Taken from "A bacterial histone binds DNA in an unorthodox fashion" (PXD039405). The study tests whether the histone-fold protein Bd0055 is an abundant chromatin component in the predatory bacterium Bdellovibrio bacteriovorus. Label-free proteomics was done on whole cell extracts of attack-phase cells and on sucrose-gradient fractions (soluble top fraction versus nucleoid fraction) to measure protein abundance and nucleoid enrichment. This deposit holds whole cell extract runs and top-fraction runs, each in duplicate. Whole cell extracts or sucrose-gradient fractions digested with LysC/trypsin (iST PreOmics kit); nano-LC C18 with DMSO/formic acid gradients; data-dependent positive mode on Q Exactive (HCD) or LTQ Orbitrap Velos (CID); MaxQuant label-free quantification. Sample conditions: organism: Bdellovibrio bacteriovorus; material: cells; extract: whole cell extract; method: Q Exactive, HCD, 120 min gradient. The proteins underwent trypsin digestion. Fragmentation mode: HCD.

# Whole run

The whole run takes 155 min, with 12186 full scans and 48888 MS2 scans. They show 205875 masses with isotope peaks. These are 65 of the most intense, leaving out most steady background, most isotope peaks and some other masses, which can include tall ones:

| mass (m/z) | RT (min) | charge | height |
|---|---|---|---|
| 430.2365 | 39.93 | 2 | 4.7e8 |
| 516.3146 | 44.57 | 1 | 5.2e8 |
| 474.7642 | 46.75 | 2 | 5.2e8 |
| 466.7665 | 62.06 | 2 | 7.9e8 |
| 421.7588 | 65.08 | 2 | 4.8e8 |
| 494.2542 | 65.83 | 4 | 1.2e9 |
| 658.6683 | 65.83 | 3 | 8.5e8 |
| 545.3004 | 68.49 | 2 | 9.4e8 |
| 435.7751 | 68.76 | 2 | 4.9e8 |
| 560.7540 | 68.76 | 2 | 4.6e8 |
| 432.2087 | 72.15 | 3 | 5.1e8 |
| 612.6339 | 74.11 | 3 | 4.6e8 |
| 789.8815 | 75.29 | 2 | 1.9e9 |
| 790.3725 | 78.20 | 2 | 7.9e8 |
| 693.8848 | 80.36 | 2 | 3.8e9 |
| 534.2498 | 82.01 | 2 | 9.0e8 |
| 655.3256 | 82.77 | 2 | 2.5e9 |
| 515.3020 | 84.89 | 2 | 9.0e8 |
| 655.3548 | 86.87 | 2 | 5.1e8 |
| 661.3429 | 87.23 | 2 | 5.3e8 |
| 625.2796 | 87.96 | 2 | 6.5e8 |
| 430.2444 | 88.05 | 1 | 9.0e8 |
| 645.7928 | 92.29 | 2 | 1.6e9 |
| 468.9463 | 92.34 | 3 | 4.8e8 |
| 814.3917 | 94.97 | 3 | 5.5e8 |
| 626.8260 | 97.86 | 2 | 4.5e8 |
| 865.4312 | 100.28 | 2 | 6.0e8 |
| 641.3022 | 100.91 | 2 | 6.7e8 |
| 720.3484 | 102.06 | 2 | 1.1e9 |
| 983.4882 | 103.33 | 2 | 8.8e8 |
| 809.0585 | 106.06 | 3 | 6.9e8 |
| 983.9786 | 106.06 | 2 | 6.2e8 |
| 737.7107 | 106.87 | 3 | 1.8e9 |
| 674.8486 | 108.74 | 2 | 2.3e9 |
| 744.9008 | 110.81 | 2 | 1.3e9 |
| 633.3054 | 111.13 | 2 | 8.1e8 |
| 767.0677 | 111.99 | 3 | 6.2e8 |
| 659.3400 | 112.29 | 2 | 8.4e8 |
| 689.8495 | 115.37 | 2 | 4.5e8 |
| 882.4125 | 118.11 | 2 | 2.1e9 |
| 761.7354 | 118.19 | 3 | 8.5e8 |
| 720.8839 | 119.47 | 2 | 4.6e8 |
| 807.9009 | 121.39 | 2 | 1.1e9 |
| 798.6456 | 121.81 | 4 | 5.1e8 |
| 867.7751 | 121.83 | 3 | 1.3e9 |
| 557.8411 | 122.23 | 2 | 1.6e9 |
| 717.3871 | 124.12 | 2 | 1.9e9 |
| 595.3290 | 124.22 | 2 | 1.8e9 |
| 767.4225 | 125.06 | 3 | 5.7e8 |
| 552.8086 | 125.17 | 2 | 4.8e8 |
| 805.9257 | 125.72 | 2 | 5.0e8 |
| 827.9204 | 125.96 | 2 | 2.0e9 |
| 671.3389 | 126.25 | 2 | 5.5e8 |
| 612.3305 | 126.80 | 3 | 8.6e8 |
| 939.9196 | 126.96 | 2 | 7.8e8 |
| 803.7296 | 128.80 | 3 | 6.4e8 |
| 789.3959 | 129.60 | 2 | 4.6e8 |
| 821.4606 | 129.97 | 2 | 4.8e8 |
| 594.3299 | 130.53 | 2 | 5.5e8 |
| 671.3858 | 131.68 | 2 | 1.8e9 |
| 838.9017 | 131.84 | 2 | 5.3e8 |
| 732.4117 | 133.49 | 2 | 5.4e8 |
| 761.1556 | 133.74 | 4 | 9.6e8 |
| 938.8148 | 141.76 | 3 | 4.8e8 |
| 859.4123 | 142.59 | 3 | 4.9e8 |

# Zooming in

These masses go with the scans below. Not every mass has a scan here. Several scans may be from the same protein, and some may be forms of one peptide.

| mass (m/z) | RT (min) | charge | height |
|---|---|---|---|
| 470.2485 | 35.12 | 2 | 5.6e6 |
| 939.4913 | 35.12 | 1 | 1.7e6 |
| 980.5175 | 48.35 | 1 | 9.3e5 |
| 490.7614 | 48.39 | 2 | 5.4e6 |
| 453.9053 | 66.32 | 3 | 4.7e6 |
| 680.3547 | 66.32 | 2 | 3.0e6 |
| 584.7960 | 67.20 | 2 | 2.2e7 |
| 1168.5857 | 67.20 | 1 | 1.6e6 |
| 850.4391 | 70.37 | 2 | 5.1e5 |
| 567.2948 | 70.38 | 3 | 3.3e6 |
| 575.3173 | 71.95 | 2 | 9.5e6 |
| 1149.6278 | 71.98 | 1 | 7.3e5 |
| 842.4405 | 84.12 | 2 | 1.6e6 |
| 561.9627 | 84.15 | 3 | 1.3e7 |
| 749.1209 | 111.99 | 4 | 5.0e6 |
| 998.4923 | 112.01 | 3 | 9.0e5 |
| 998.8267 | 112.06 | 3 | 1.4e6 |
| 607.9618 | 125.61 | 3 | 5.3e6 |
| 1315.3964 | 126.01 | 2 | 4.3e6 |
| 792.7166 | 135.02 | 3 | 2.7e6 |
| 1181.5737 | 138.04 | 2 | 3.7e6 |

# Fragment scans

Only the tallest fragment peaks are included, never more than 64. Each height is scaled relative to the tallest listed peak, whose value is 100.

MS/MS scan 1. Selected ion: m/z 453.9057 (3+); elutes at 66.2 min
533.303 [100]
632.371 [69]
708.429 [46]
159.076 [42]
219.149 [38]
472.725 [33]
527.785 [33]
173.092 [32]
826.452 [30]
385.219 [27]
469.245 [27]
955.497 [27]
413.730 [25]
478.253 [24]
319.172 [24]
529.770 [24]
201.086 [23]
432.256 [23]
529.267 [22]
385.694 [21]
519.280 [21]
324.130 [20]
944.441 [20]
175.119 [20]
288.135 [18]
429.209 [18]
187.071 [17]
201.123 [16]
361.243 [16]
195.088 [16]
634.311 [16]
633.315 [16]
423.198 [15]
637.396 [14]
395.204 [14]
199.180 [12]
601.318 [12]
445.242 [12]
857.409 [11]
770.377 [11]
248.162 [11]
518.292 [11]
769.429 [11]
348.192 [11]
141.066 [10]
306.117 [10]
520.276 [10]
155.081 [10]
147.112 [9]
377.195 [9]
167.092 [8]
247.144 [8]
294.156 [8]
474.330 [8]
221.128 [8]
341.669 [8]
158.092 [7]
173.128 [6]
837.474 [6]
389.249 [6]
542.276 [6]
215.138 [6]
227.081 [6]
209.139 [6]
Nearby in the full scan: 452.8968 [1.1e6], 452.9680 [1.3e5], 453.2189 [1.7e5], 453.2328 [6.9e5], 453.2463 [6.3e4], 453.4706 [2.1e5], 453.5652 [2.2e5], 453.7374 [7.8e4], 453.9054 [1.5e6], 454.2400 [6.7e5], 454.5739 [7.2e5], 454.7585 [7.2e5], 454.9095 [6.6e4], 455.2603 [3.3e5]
Leading candidate: GTFVEGHVTLGSR 99%
From: Acyl-UDP-N-acetylglucosamineO-acyltransferase (lpxA, Q6MMX7)
Assigned peaks:
141.07	b_2-H2O
158.09	y_1-NH3
159.08	b_2
167.09	int(GH-CO)
173.13	int(VT-CO)
175.12	y_1
187.07	int(EG)
195.09	int(GH)
201.12	int(VT)
215.14	int(TL)
219.15	int(FV-CO)
247.14	int(FV)
288.14	b_3-H2O
294.16	int(GHV)
306.12	int(EGH-H2O)
319.17	y_3
324.13	int(EGH)
348.19	int(TFV)
385.22	y_7²⁺
395.20	int(GHVT)
413.73	y_8²⁺
423.20	int(VEGH)
432.26	y_4
469.25	y_9-H2O²⁺
478.25	y_9²⁺
527.79	y_10²⁺
533.30	y_5
601.32	y_11²⁺
632.37	y_6
769.43	y_7
826.45	y_8
955.50	y_9
Probably co-isolated: AEAYILTK, 2+, precursor 454.76. Ions: y_1 147.11, b_2 201.09, y_2 248.16, y_3 361.24, y_4 474.33, y_6 708.43, y_7 837.47

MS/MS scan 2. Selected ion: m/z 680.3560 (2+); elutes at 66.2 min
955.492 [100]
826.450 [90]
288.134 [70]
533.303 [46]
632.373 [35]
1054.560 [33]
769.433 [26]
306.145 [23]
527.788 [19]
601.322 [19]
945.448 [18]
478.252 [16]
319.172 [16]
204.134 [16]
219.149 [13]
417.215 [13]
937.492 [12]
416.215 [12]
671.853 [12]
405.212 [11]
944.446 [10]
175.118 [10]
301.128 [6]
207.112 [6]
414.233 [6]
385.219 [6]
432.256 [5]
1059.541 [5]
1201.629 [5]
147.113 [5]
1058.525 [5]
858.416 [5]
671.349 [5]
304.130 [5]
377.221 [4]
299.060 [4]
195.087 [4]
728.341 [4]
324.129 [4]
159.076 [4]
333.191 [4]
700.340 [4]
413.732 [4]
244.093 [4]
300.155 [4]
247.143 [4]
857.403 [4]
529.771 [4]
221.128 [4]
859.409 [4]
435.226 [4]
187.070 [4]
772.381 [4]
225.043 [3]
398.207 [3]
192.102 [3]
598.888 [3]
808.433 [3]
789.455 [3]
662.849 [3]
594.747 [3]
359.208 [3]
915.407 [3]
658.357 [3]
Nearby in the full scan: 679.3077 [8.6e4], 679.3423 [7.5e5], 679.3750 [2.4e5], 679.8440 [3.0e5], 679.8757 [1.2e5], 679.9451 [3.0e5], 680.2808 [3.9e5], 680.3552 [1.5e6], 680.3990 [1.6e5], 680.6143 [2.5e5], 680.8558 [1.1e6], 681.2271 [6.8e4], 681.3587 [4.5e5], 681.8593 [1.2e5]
The same neutral mass as scan 1, in a different charge state and at about the same time. Recurring here: that scan's y_7, y_7²⁺, y_8, y_8²⁺, y_9, y_9²⁺, y_10²⁺ and y_11²⁺.
Leading candidate: GTFVEGHVTLGSR 99%
From: Acyl-UDP-N-acetylglucosamineO-acyltransferase (lpxA, Q6MMX7)
Assigned peaks:
159.08	b_2
175.12	y_1
187.07	int(EG)
195.09	int(GH)
219.15	int(FV-CO)
247.14	int(FV)
288.13	b_3-H2O
306.15	b_3
319.17	y_3
324.13	int(EGH)
377.22	a_4
385.22	y_7²⁺
405.21	b_4
413.73	y_8²⁺
432.26	y_4
478.25	y_9²⁺
527.79	y_10²⁺
533.30	y_5
601.32	y_11²⁺
632.37	y_6
671.35	prec-H2O²⁺
700.34	a_7
728.34	b_7
769.43	y_7
808.43	y_8-H2O
826.45	y_8
937.49	y_9-H2O
955.49	y_9
1054.56	y_10
1201.63	y_11

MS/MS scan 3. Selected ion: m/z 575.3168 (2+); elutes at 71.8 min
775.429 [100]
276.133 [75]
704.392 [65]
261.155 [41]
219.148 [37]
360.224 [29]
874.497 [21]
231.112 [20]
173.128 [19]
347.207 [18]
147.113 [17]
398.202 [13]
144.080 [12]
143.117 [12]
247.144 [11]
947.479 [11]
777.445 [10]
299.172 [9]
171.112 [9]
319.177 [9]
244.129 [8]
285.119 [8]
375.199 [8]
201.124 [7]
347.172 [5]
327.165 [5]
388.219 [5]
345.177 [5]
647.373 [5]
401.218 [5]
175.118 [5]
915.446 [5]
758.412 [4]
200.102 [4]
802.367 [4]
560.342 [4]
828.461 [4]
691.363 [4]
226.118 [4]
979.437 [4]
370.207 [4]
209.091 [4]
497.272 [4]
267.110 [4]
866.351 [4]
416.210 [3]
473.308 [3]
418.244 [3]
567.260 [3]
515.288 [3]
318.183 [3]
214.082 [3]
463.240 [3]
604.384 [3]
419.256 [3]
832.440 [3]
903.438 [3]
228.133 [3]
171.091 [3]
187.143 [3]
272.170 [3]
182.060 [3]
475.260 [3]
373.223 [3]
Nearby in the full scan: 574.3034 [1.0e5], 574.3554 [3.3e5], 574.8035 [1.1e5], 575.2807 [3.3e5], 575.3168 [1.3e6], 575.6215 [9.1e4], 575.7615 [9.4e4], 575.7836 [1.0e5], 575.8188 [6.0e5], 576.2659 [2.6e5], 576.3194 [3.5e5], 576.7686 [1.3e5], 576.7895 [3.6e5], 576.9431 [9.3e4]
Leading candidate: GAFVAGSSIVNK 99%
From: Acyl-UDP-N-acetylglucosamineO-acyltransferase (lpxA, Q6MMX7)
Assigned peaks:
143.12	int(VA-CO)
147.11	y_1
171.11	int(VA)
173.13	int(SI-CO)
201.12	int(SI)
219.15	int(FV-CO)
228.13	int(VAG)
244.13	y_2-NH3
247.14	int(FV)
261.16	y_2
276.13	b_3
318.18	int(AFV)
345.18	int(GSSI)
347.21	a_4
360.22	y_3
375.20	b_4
388.22	y_8²⁺
473.31	y_4
560.34	y_5
647.37	y_6
704.39	y_7
775.43	y_8
874.50	y_9

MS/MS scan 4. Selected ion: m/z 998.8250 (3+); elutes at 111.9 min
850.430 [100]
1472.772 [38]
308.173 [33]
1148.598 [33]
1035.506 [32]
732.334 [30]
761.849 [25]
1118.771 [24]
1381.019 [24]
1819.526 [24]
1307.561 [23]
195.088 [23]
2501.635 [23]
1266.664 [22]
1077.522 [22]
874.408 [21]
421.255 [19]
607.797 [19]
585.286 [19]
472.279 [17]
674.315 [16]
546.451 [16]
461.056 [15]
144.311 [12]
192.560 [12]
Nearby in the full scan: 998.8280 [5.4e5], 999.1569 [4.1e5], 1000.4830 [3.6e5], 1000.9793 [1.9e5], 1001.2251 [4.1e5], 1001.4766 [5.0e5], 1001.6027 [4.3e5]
Leading candidate: HGIIEIGENNHFC(+57.02)PGAVIGGAPQDLSYK at M+1 90%
From: Acyl-UDP-N-acetylglucosamineO-acyltransferase (lpxA, Q6MMX7)
Assigned peaks:
195.09	b_2
308.17	b_3
421.26	b_4
607.80	b_11²⁺
850.43	y_7
1035.51	y_10
1077.52	b_10
1148.60	y_11
1472.77	y_15

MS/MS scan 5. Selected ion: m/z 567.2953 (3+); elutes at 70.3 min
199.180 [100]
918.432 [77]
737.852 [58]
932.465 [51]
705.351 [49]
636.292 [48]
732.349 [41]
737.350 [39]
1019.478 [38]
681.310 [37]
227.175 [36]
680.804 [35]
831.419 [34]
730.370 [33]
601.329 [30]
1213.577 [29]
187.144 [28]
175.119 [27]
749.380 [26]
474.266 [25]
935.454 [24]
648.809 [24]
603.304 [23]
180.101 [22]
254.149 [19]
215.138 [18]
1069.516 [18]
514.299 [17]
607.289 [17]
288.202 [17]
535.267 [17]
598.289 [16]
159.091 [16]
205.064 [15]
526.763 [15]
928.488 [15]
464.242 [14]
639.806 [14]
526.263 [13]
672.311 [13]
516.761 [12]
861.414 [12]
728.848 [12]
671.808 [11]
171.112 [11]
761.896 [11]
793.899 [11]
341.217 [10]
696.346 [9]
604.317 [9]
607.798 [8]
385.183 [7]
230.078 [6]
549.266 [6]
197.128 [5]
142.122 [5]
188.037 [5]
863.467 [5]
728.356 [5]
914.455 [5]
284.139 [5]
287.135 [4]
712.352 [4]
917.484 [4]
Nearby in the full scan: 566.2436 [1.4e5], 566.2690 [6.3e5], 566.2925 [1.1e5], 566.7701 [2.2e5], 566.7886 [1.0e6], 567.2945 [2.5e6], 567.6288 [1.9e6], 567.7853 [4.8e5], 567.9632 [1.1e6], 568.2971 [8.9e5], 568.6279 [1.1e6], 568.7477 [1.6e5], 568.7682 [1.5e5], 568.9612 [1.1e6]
Leading candidate: IIIM(+15.99)GSHTVEEGIER 99%
From: Acyl-UDP-N-acetylglucosamineO-acyltransferase (lpxA, Q6MMX7)
Assigned peaks:
171.11	int(GI)
175.12	y_1
199.18	a_2
205.06	int(M(+15.99)G)
227.18	b_2
287.14	y_2-NH3
474.27	y_4
526.26	y_9-H2O²⁺
526.76	y_9-H2O²⁺ M+1
535.27	y_9²⁺
598.29	y_11-H2O²⁺
603.30	y_5
607.29	y_11²⁺
648.81	y_12-CH4SO²⁺
671.81	y_12-H2O²⁺
672.31	y_12-H2O²⁺ M+1
680.80	y_12²⁺
681.31	y_12²⁺ M+1
705.35	y_13-CH4SO²⁺
728.36	y_13-H2O²⁺
728.85	y_13-NH3²⁺
732.35	y_6
737.35	y_13²⁺
737.85	y_13²⁺ M+1
761.90	y_14-CH4SO²⁺
793.90	y_14²⁺
831.42	y_7
914.46	y_8-H2O
932.47	y_8
1069.52	y_9
1213.58	y_11

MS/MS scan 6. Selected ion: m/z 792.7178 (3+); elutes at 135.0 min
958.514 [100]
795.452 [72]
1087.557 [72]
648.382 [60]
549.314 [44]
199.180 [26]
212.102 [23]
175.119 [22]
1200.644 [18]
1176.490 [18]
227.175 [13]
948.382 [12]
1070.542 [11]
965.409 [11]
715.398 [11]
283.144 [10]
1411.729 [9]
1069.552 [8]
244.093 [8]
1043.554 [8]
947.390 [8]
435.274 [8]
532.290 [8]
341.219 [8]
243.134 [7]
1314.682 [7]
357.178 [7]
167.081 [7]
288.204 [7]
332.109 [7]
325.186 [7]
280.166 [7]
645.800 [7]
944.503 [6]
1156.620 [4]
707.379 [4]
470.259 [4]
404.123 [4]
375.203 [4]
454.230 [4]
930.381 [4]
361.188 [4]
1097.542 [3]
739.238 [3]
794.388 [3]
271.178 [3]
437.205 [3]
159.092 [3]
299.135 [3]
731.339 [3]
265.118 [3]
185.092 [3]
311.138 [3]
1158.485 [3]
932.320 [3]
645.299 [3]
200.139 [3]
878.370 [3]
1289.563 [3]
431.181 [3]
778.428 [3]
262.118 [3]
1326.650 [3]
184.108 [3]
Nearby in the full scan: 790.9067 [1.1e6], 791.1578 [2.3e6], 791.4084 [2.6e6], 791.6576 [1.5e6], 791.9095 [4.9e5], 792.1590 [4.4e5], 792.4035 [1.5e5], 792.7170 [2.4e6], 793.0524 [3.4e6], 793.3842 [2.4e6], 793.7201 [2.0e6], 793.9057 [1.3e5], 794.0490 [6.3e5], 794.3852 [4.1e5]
Leading candidate: ILNEC(+57.02)TM(+15.99)SPNIEYFVNFIR 99%
From: Acyl-UDP-N-acetylglucosamineO-acyltransferase (lpxA, Q6MMX7)
Assigned peaks:
167.08	int(SP-H2O)
175.12	y_1
184.11	int(PN-CO)
185.09	int(SP)
199.18	a_2
212.10	int(PN)
227.18	b_2
243.13	int(IE)
244.09	int(NE)
262.12	int(NF)
271.18	y_2-NH3
283.14	int(YF-CO)
288.20	y_2
299.14	int(SPN)
311.14	int(YF)
325.19	int(PNI)
341.22	b_3
357.18	int(LNE)
361.19	int(FVN)
375.20	int(NFI)
404.12	int(NEC(+57.02))
435.27	y_3
454.23	int(PNIE)
470.26	b_4
532.29	y_4-NH3
549.31	y_4
648.38	y_5
731.34	b_6
778.43	y_6-NH3
795.45	y_6
878.37	b_7
947.39	b_8-H2O
948.38	b_8-NH3
958.51	y_7
965.41	b_8
1069.55	y_8-H2O
1070.54	y_8-NH3
1087.56	y_8
1158.49	b_10-H2O
1176.49	b_10
1200.64	y_9
1314.68	y_10
1411.73	y_11

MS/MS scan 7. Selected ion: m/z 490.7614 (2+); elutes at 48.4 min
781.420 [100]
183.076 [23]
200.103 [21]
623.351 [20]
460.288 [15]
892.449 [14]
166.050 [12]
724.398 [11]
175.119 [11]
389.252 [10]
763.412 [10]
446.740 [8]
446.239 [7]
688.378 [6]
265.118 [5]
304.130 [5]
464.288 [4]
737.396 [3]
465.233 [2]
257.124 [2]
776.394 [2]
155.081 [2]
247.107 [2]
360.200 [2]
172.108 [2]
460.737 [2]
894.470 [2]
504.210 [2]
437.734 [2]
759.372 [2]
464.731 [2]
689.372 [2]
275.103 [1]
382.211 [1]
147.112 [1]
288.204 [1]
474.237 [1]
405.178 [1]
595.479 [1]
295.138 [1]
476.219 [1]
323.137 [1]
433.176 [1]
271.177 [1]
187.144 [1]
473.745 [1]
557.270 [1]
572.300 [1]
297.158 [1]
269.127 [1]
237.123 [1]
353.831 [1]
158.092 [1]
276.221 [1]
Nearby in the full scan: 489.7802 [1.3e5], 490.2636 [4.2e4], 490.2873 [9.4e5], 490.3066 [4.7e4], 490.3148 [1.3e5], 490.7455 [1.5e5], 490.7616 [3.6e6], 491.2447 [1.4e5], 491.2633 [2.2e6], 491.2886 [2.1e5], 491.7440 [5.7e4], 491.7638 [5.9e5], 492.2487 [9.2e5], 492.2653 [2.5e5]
Leading candidate: AQGTYATIR 99%
From: Acyl-UDP-N-acetylglucosamineO-acyltransferase (lpxA, Q6MMX7)
Assigned peaks:
158.09	y_1-NH3
172.11	a_2
175.12	y_1
183.08	b_2-NH3
200.10	b_2
237.12	int(TY-CO)
247.11	int(TY-H2O)
257.12	b_3
265.12	int(TY)
271.18	y_2-NH3
288.20	y_2
382.21	y_7-H2O²⁺
389.25	y_3
446.24	y_8-H2O²⁺
446.74	y_8-H2O²⁺ M+1
460.29	y_4
504.21	b_5-NH3
623.35	y_5
724.40	y_6
763.41	y_7-H2O
781.42	y_7
892.45	y_8-NH3

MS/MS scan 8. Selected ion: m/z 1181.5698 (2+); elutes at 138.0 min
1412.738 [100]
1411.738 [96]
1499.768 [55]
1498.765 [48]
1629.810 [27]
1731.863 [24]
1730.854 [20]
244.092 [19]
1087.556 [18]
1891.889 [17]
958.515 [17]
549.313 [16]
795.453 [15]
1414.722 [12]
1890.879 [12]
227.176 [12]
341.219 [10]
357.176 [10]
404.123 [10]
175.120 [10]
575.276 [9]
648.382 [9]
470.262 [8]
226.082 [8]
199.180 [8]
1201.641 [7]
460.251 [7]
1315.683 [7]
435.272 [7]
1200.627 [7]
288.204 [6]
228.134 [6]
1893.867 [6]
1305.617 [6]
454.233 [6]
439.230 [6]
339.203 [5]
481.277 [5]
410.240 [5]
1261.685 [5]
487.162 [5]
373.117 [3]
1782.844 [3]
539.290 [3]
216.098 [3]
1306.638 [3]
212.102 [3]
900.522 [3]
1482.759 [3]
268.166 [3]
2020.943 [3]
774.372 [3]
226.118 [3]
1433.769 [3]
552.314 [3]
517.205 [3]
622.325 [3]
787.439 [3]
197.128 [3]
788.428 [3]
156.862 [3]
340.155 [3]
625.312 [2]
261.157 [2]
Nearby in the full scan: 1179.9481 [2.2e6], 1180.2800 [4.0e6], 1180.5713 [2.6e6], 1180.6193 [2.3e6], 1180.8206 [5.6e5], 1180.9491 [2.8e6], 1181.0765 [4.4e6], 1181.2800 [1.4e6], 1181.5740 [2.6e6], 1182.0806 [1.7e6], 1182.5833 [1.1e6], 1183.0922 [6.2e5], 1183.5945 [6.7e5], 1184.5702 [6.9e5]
Leading candidate: ILNEC(+57.02)TMSPNIEYFVNFIR at M+2 85%
From: Acyl-UDP-N-acetylglucosamineO-acyltransferase (lpxA, Q6MMX7)
Assigned peaks:
175.12	y_1
199.18	a_2
212.10	int(PN)
216.10	int(NE-CO)
226.08	int(NE-H2O)
227.18	b_2
228.13	int(LN)
244.09	int(NE)
288.20	y_2
341.22	b_3
357.18	int(LNE)
404.12	int(NEC(+57.02))
435.27	y_3
454.23	int(PNIE)
470.26	b_4
517.21	int(LNEC(+57.02))
549.31	y_4
648.38	y_5
795.45	y_6
958.52	y_7
1087.56	y_8
1411.74	y_11
1412.74	y_11 M+1
1498.77	y_12
1499.77	y_12 M+1
1629.81	y_13
1730.85	y_14
1731.86	y_14 M+1
1890.88	y_15
1891.89	y_15 M+1

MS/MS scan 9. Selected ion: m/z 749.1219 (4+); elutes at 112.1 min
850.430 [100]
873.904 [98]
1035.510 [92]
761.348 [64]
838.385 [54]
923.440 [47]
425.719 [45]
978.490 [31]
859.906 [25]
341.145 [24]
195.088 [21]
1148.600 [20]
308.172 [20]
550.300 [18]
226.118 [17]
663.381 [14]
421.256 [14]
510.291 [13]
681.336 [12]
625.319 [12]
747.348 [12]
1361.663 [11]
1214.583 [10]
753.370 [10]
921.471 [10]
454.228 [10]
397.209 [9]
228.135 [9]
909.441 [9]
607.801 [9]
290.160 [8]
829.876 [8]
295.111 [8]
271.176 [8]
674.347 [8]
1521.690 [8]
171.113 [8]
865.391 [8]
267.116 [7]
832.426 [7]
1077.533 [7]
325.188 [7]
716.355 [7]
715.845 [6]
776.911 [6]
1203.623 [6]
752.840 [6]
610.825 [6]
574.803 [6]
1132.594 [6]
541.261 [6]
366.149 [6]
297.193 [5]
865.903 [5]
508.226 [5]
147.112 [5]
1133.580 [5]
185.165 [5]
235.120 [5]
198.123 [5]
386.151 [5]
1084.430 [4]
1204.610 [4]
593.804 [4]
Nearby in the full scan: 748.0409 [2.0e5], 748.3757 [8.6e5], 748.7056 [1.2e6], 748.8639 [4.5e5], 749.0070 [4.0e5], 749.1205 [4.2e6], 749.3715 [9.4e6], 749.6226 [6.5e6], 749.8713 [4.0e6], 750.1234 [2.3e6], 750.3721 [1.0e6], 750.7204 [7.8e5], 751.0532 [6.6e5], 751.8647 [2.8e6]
Leading candidate: HGIIEIGENNHFC(+57.02)PGAVIGGAPQDLSYK 99%
From: Acyl-UDP-N-acetylglucosamineO-acyltransferase (lpxA, Q6MMX7)
Assigned peaks:
147.11	y_1
171.11	int(GI)
195.09	b_2
198.12	int(PQ-CO)
226.12	int(PQ)
228.14	int(GAV)
290.16	b_3-H2O
308.17	b_3
325.19	int(PGAV)
341.15	int(PQD)
366.15	int(NNH)
386.15	int(C(+57.02)PGA)
397.21	y_3
421.26	b_4
425.72	y_7²⁺
454.23	int(PQDL)
510.29	y_4
541.26	int(PQDLS)
550.30	b_5
574.80	y_11²⁺
607.80	b_11²⁺
625.32	y_5
663.38	b_6
681.34	b_12²⁺
752.84	b_13-NH3²⁺
761.35	b_13²⁺
829.88	b_15-NH3²⁺
832.43	y_7-H2O
838.39	b_15²⁺
850.43	y_7
865.39	b_16-NH3²⁺
873.90	b_16²⁺
921.47	y_8
923.44	b_17²⁺
978.49	y_9
1035.51	y_10
1077.53	b_10
1148.60	y_11
1214.58	b_11
1361.66	b_12
1521.69	b_13

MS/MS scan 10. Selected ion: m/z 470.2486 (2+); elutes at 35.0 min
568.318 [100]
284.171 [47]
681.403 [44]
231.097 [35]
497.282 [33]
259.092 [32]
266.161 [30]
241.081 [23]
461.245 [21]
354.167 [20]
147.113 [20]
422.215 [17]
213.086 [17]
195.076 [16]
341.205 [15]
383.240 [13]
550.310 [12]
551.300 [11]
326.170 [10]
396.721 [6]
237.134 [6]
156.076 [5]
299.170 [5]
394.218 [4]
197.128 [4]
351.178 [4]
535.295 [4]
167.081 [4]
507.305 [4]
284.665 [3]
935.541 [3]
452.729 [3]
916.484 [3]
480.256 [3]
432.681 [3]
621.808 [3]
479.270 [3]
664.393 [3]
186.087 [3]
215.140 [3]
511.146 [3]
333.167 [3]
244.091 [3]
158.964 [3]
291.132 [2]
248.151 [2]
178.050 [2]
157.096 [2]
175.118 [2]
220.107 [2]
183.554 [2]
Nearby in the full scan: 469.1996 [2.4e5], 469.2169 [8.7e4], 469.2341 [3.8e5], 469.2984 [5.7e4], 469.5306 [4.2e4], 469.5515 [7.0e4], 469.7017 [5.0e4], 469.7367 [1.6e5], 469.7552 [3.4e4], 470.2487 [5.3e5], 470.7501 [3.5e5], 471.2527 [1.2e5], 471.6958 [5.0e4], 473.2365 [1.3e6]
Leading candidate: EEIANVHK 99%
From: Acyl-UDP-N-acetylglucosamineO-acyltransferase (lpxA, Q6MMX7)
Assigned peaks:
147.11	y_1
186.09	int(AN)
231.10	a_2
237.13	int(VH)
241.08	b_2-H2O
259.09	b_2
266.16	y_2-H2O
284.17	y_2
284.67	y_5²⁺
299.17	int(IAN)
341.21	y_6²⁺
351.18	int(NVH)
354.17	b_3-H2O
383.24	y_3
396.72	y_7-H2O²⁺
422.22	int(ANVH)
461.25	prec-H2O²⁺
479.27	y_4-H2O
480.26	y_4-NH3
497.28	y_4
568.32	y_5
681.40	y_6

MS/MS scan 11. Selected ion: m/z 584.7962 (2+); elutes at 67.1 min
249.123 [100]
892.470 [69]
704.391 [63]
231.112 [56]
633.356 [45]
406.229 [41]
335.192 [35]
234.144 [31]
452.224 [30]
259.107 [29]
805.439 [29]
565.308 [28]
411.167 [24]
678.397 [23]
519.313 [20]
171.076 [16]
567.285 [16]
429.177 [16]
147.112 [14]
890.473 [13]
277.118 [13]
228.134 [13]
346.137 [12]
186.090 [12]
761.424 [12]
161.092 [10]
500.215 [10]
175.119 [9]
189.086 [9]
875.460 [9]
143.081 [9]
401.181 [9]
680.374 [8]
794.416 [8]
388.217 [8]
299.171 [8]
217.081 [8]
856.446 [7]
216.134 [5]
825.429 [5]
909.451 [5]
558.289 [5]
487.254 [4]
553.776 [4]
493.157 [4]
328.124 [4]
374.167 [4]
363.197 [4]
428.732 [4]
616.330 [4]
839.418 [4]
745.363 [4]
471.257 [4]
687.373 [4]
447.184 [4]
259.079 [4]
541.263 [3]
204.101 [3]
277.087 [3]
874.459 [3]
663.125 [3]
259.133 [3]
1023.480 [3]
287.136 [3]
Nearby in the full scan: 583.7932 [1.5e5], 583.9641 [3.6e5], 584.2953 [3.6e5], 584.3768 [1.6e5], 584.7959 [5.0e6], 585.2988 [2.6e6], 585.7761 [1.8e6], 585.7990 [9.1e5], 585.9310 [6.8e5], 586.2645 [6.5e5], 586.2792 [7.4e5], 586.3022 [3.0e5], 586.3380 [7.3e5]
Leading candidate: EFSTANLATSK 99%
From: Acyl-UDP-N-acetylglucosamineO-acyltransferase (lpxA, Q6MMX7)
Assigned peaks:
147.11	y_1
161.09	int(ST-CO)
171.08	int(ST-H2O)
189.09	int(ST)
216.13	y_2-H2O
228.13	int(NL)
234.14	y_2
249.12	a_2
259.11	b_2-H2O
277.12	b_2
287.14	int(TAN)
299.17	int(ANL)
335.19	y_3
346.14	b_3-H2O
374.17	int(STAN)
388.22	y_4-H2O
406.23	y_4
447.18	b_4-H2O
519.31	y_5
616.33	y_6-NH3
633.36	y_6
704.39	y_7
805.44	y_8
874.46	y_9-H2O
892.47	y_9

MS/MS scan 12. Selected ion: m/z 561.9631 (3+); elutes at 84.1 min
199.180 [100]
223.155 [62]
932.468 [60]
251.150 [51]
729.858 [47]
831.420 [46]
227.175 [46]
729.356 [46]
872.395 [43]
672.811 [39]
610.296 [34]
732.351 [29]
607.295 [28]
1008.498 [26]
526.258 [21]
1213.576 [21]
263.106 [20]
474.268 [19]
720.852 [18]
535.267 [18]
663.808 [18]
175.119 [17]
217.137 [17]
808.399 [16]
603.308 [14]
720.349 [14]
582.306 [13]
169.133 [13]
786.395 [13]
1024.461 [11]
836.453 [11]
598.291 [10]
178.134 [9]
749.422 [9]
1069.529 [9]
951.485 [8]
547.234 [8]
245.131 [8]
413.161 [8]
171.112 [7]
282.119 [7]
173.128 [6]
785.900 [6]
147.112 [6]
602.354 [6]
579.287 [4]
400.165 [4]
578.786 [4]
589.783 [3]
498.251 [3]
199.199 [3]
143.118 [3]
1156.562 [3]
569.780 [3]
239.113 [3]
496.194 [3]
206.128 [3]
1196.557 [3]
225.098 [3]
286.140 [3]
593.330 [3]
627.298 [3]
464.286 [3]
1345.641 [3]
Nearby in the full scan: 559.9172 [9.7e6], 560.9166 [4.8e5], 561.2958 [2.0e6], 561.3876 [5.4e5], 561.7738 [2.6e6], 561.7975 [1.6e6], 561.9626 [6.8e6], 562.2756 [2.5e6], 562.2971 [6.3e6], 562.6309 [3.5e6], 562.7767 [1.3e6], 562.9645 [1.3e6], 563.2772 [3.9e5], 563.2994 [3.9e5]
Compared with scan 5, the neutral mass is about 16.00 Da lighter. Recurring here: scan 5's y_5, y_6, y_7, y_8, y_9, y_9²⁺, y_11 and y_11²⁺. Moved by the same mass, divided by the ion's charge: scan 5's y_12²⁺ to 672.81, y_13²⁺ to 729.36, y_14²⁺ to 785.90.
Leading candidate: IIIMGSHTVEEGIER 99%
From: Acyl-UDP-N-acetylglucosamineO-acyltransferase (lpxA, Q6MMX7)
Assigned peaks:
143.12	int(GI-CO)
171.11	int(GI)
175.12	y_1
199.18	a_2
217.14	int(IM-CO)
225.10	int(SH)
227.18	b_2
239.11	int(HT)
245.13	int(IM)
282.12	int(GSH)
413.16	int(MGSH)
474.27	y_4
526.26	y_9-H2O²⁺
535.27	y_9²⁺
569.78	y_10-H2O²⁺
578.79	y_10²⁺
579.29	y_10²⁺ M+1
598.29	y_11-H2O²⁺
603.31	y_5
607.30	y_11²⁺
663.81	y_12-H2O²⁺
672.81	y_12²⁺
720.35	y_13-H2O²⁺
720.85	y_13-NH3²⁺
729.36	y_13²⁺
729.86	y_13²⁺ M+1
732.35	y_6
785.90	y_14²⁺
831.42	y_7
932.47	y_8
1069.53	y_9
1156.56	y_10
1196.56	y_11-NH3
1213.58	y_11

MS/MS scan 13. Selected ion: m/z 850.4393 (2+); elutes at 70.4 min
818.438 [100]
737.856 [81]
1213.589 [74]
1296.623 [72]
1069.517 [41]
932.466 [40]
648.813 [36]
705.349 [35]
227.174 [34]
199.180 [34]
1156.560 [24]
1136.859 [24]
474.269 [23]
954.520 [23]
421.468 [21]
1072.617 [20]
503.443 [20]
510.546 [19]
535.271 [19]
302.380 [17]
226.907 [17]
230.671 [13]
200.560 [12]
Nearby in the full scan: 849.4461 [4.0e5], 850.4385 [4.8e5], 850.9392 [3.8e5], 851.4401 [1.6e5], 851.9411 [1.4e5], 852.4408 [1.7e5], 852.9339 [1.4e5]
Leading candidate: IIIM(+15.99)GSHTLDEGIER 65%; or IIIM(+15.99)GSHTVEEGIER 25%
More than one sequence is compatible with the scan.
Assigned peaks, taking the likeliest candidate:
199.18	a_2
227.17	b_2
474.27	y_4
535.27	y_9²⁺
818.44	prec-CH4SO²⁺
932.47	y_8
1069.52	y_9
1156.56	y_10
1213.59	y_11
1296.62	y_12-CH4SO

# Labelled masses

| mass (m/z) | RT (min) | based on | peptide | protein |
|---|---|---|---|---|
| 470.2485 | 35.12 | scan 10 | EEIANVHK | lpxA |
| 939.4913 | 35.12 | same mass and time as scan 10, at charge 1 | EEIANVHK | lpxA |
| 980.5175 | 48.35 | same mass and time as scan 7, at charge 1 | AQGTYATIR | lpxA |
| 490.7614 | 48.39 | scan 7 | AQGTYATIR | lpxA |
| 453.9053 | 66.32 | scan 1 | GTFVEGHVTLGSR | lpxA |
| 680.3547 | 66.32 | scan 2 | GTFVEGHVTLGSR | lpxA |
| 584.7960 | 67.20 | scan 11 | EFSTANLATSK | lpxA |
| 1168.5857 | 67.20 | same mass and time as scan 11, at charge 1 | EFSTANLATSK | lpxA |
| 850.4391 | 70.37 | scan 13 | IIIM(+15.99)GSHTLDEGIER (uncertain) | - |
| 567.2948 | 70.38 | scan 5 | IIIM(+15.99)GSHTVEEGIER | lpxA |
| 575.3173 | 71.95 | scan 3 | GAFVAGSSIVNK | lpxA |
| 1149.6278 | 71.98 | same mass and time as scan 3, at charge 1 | GAFVAGSSIVNK | lpxA |
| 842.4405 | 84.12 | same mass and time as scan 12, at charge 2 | IIIMGSHTVEEGIER | lpxA |
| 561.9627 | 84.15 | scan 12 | IIIMGSHTVEEGIER | lpxA |
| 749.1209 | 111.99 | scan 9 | HGIIEIGENNHFC(+57.02)PGAVIGGAPQDLSYK | lpxA |
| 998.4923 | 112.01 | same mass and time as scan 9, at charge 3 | HGIIEIGENNHFC(+57.02)PGAVIGGAPQDLSYK | lpxA |
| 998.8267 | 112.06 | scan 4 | HGIIEIGENNHFC(+57.02)PGAVIGGAPQDLSYK at M+1 | lpxA |
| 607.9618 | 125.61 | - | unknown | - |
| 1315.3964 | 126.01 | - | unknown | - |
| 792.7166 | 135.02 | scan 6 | ILNEC(+57.02)TM(+15.99)SPNIEYFVNFIR | lpxA |
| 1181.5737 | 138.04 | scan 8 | ILNEC(+57.02)TMSPNIEYFVNFIR at M+2 | lpxA |

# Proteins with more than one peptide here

- Scans 1, 2, 3, 4, 5, 6, 7, 8, 9, 10, 11 and 12: 8 peptides of Acyl-UDP-N-acetylglucosamineO-acyltransferase (lpxA, Q6MMX7). These scans cover residues 39-79, 95-105, 169-180, 188-196, 211-218 and 222-255 of its 274 residues.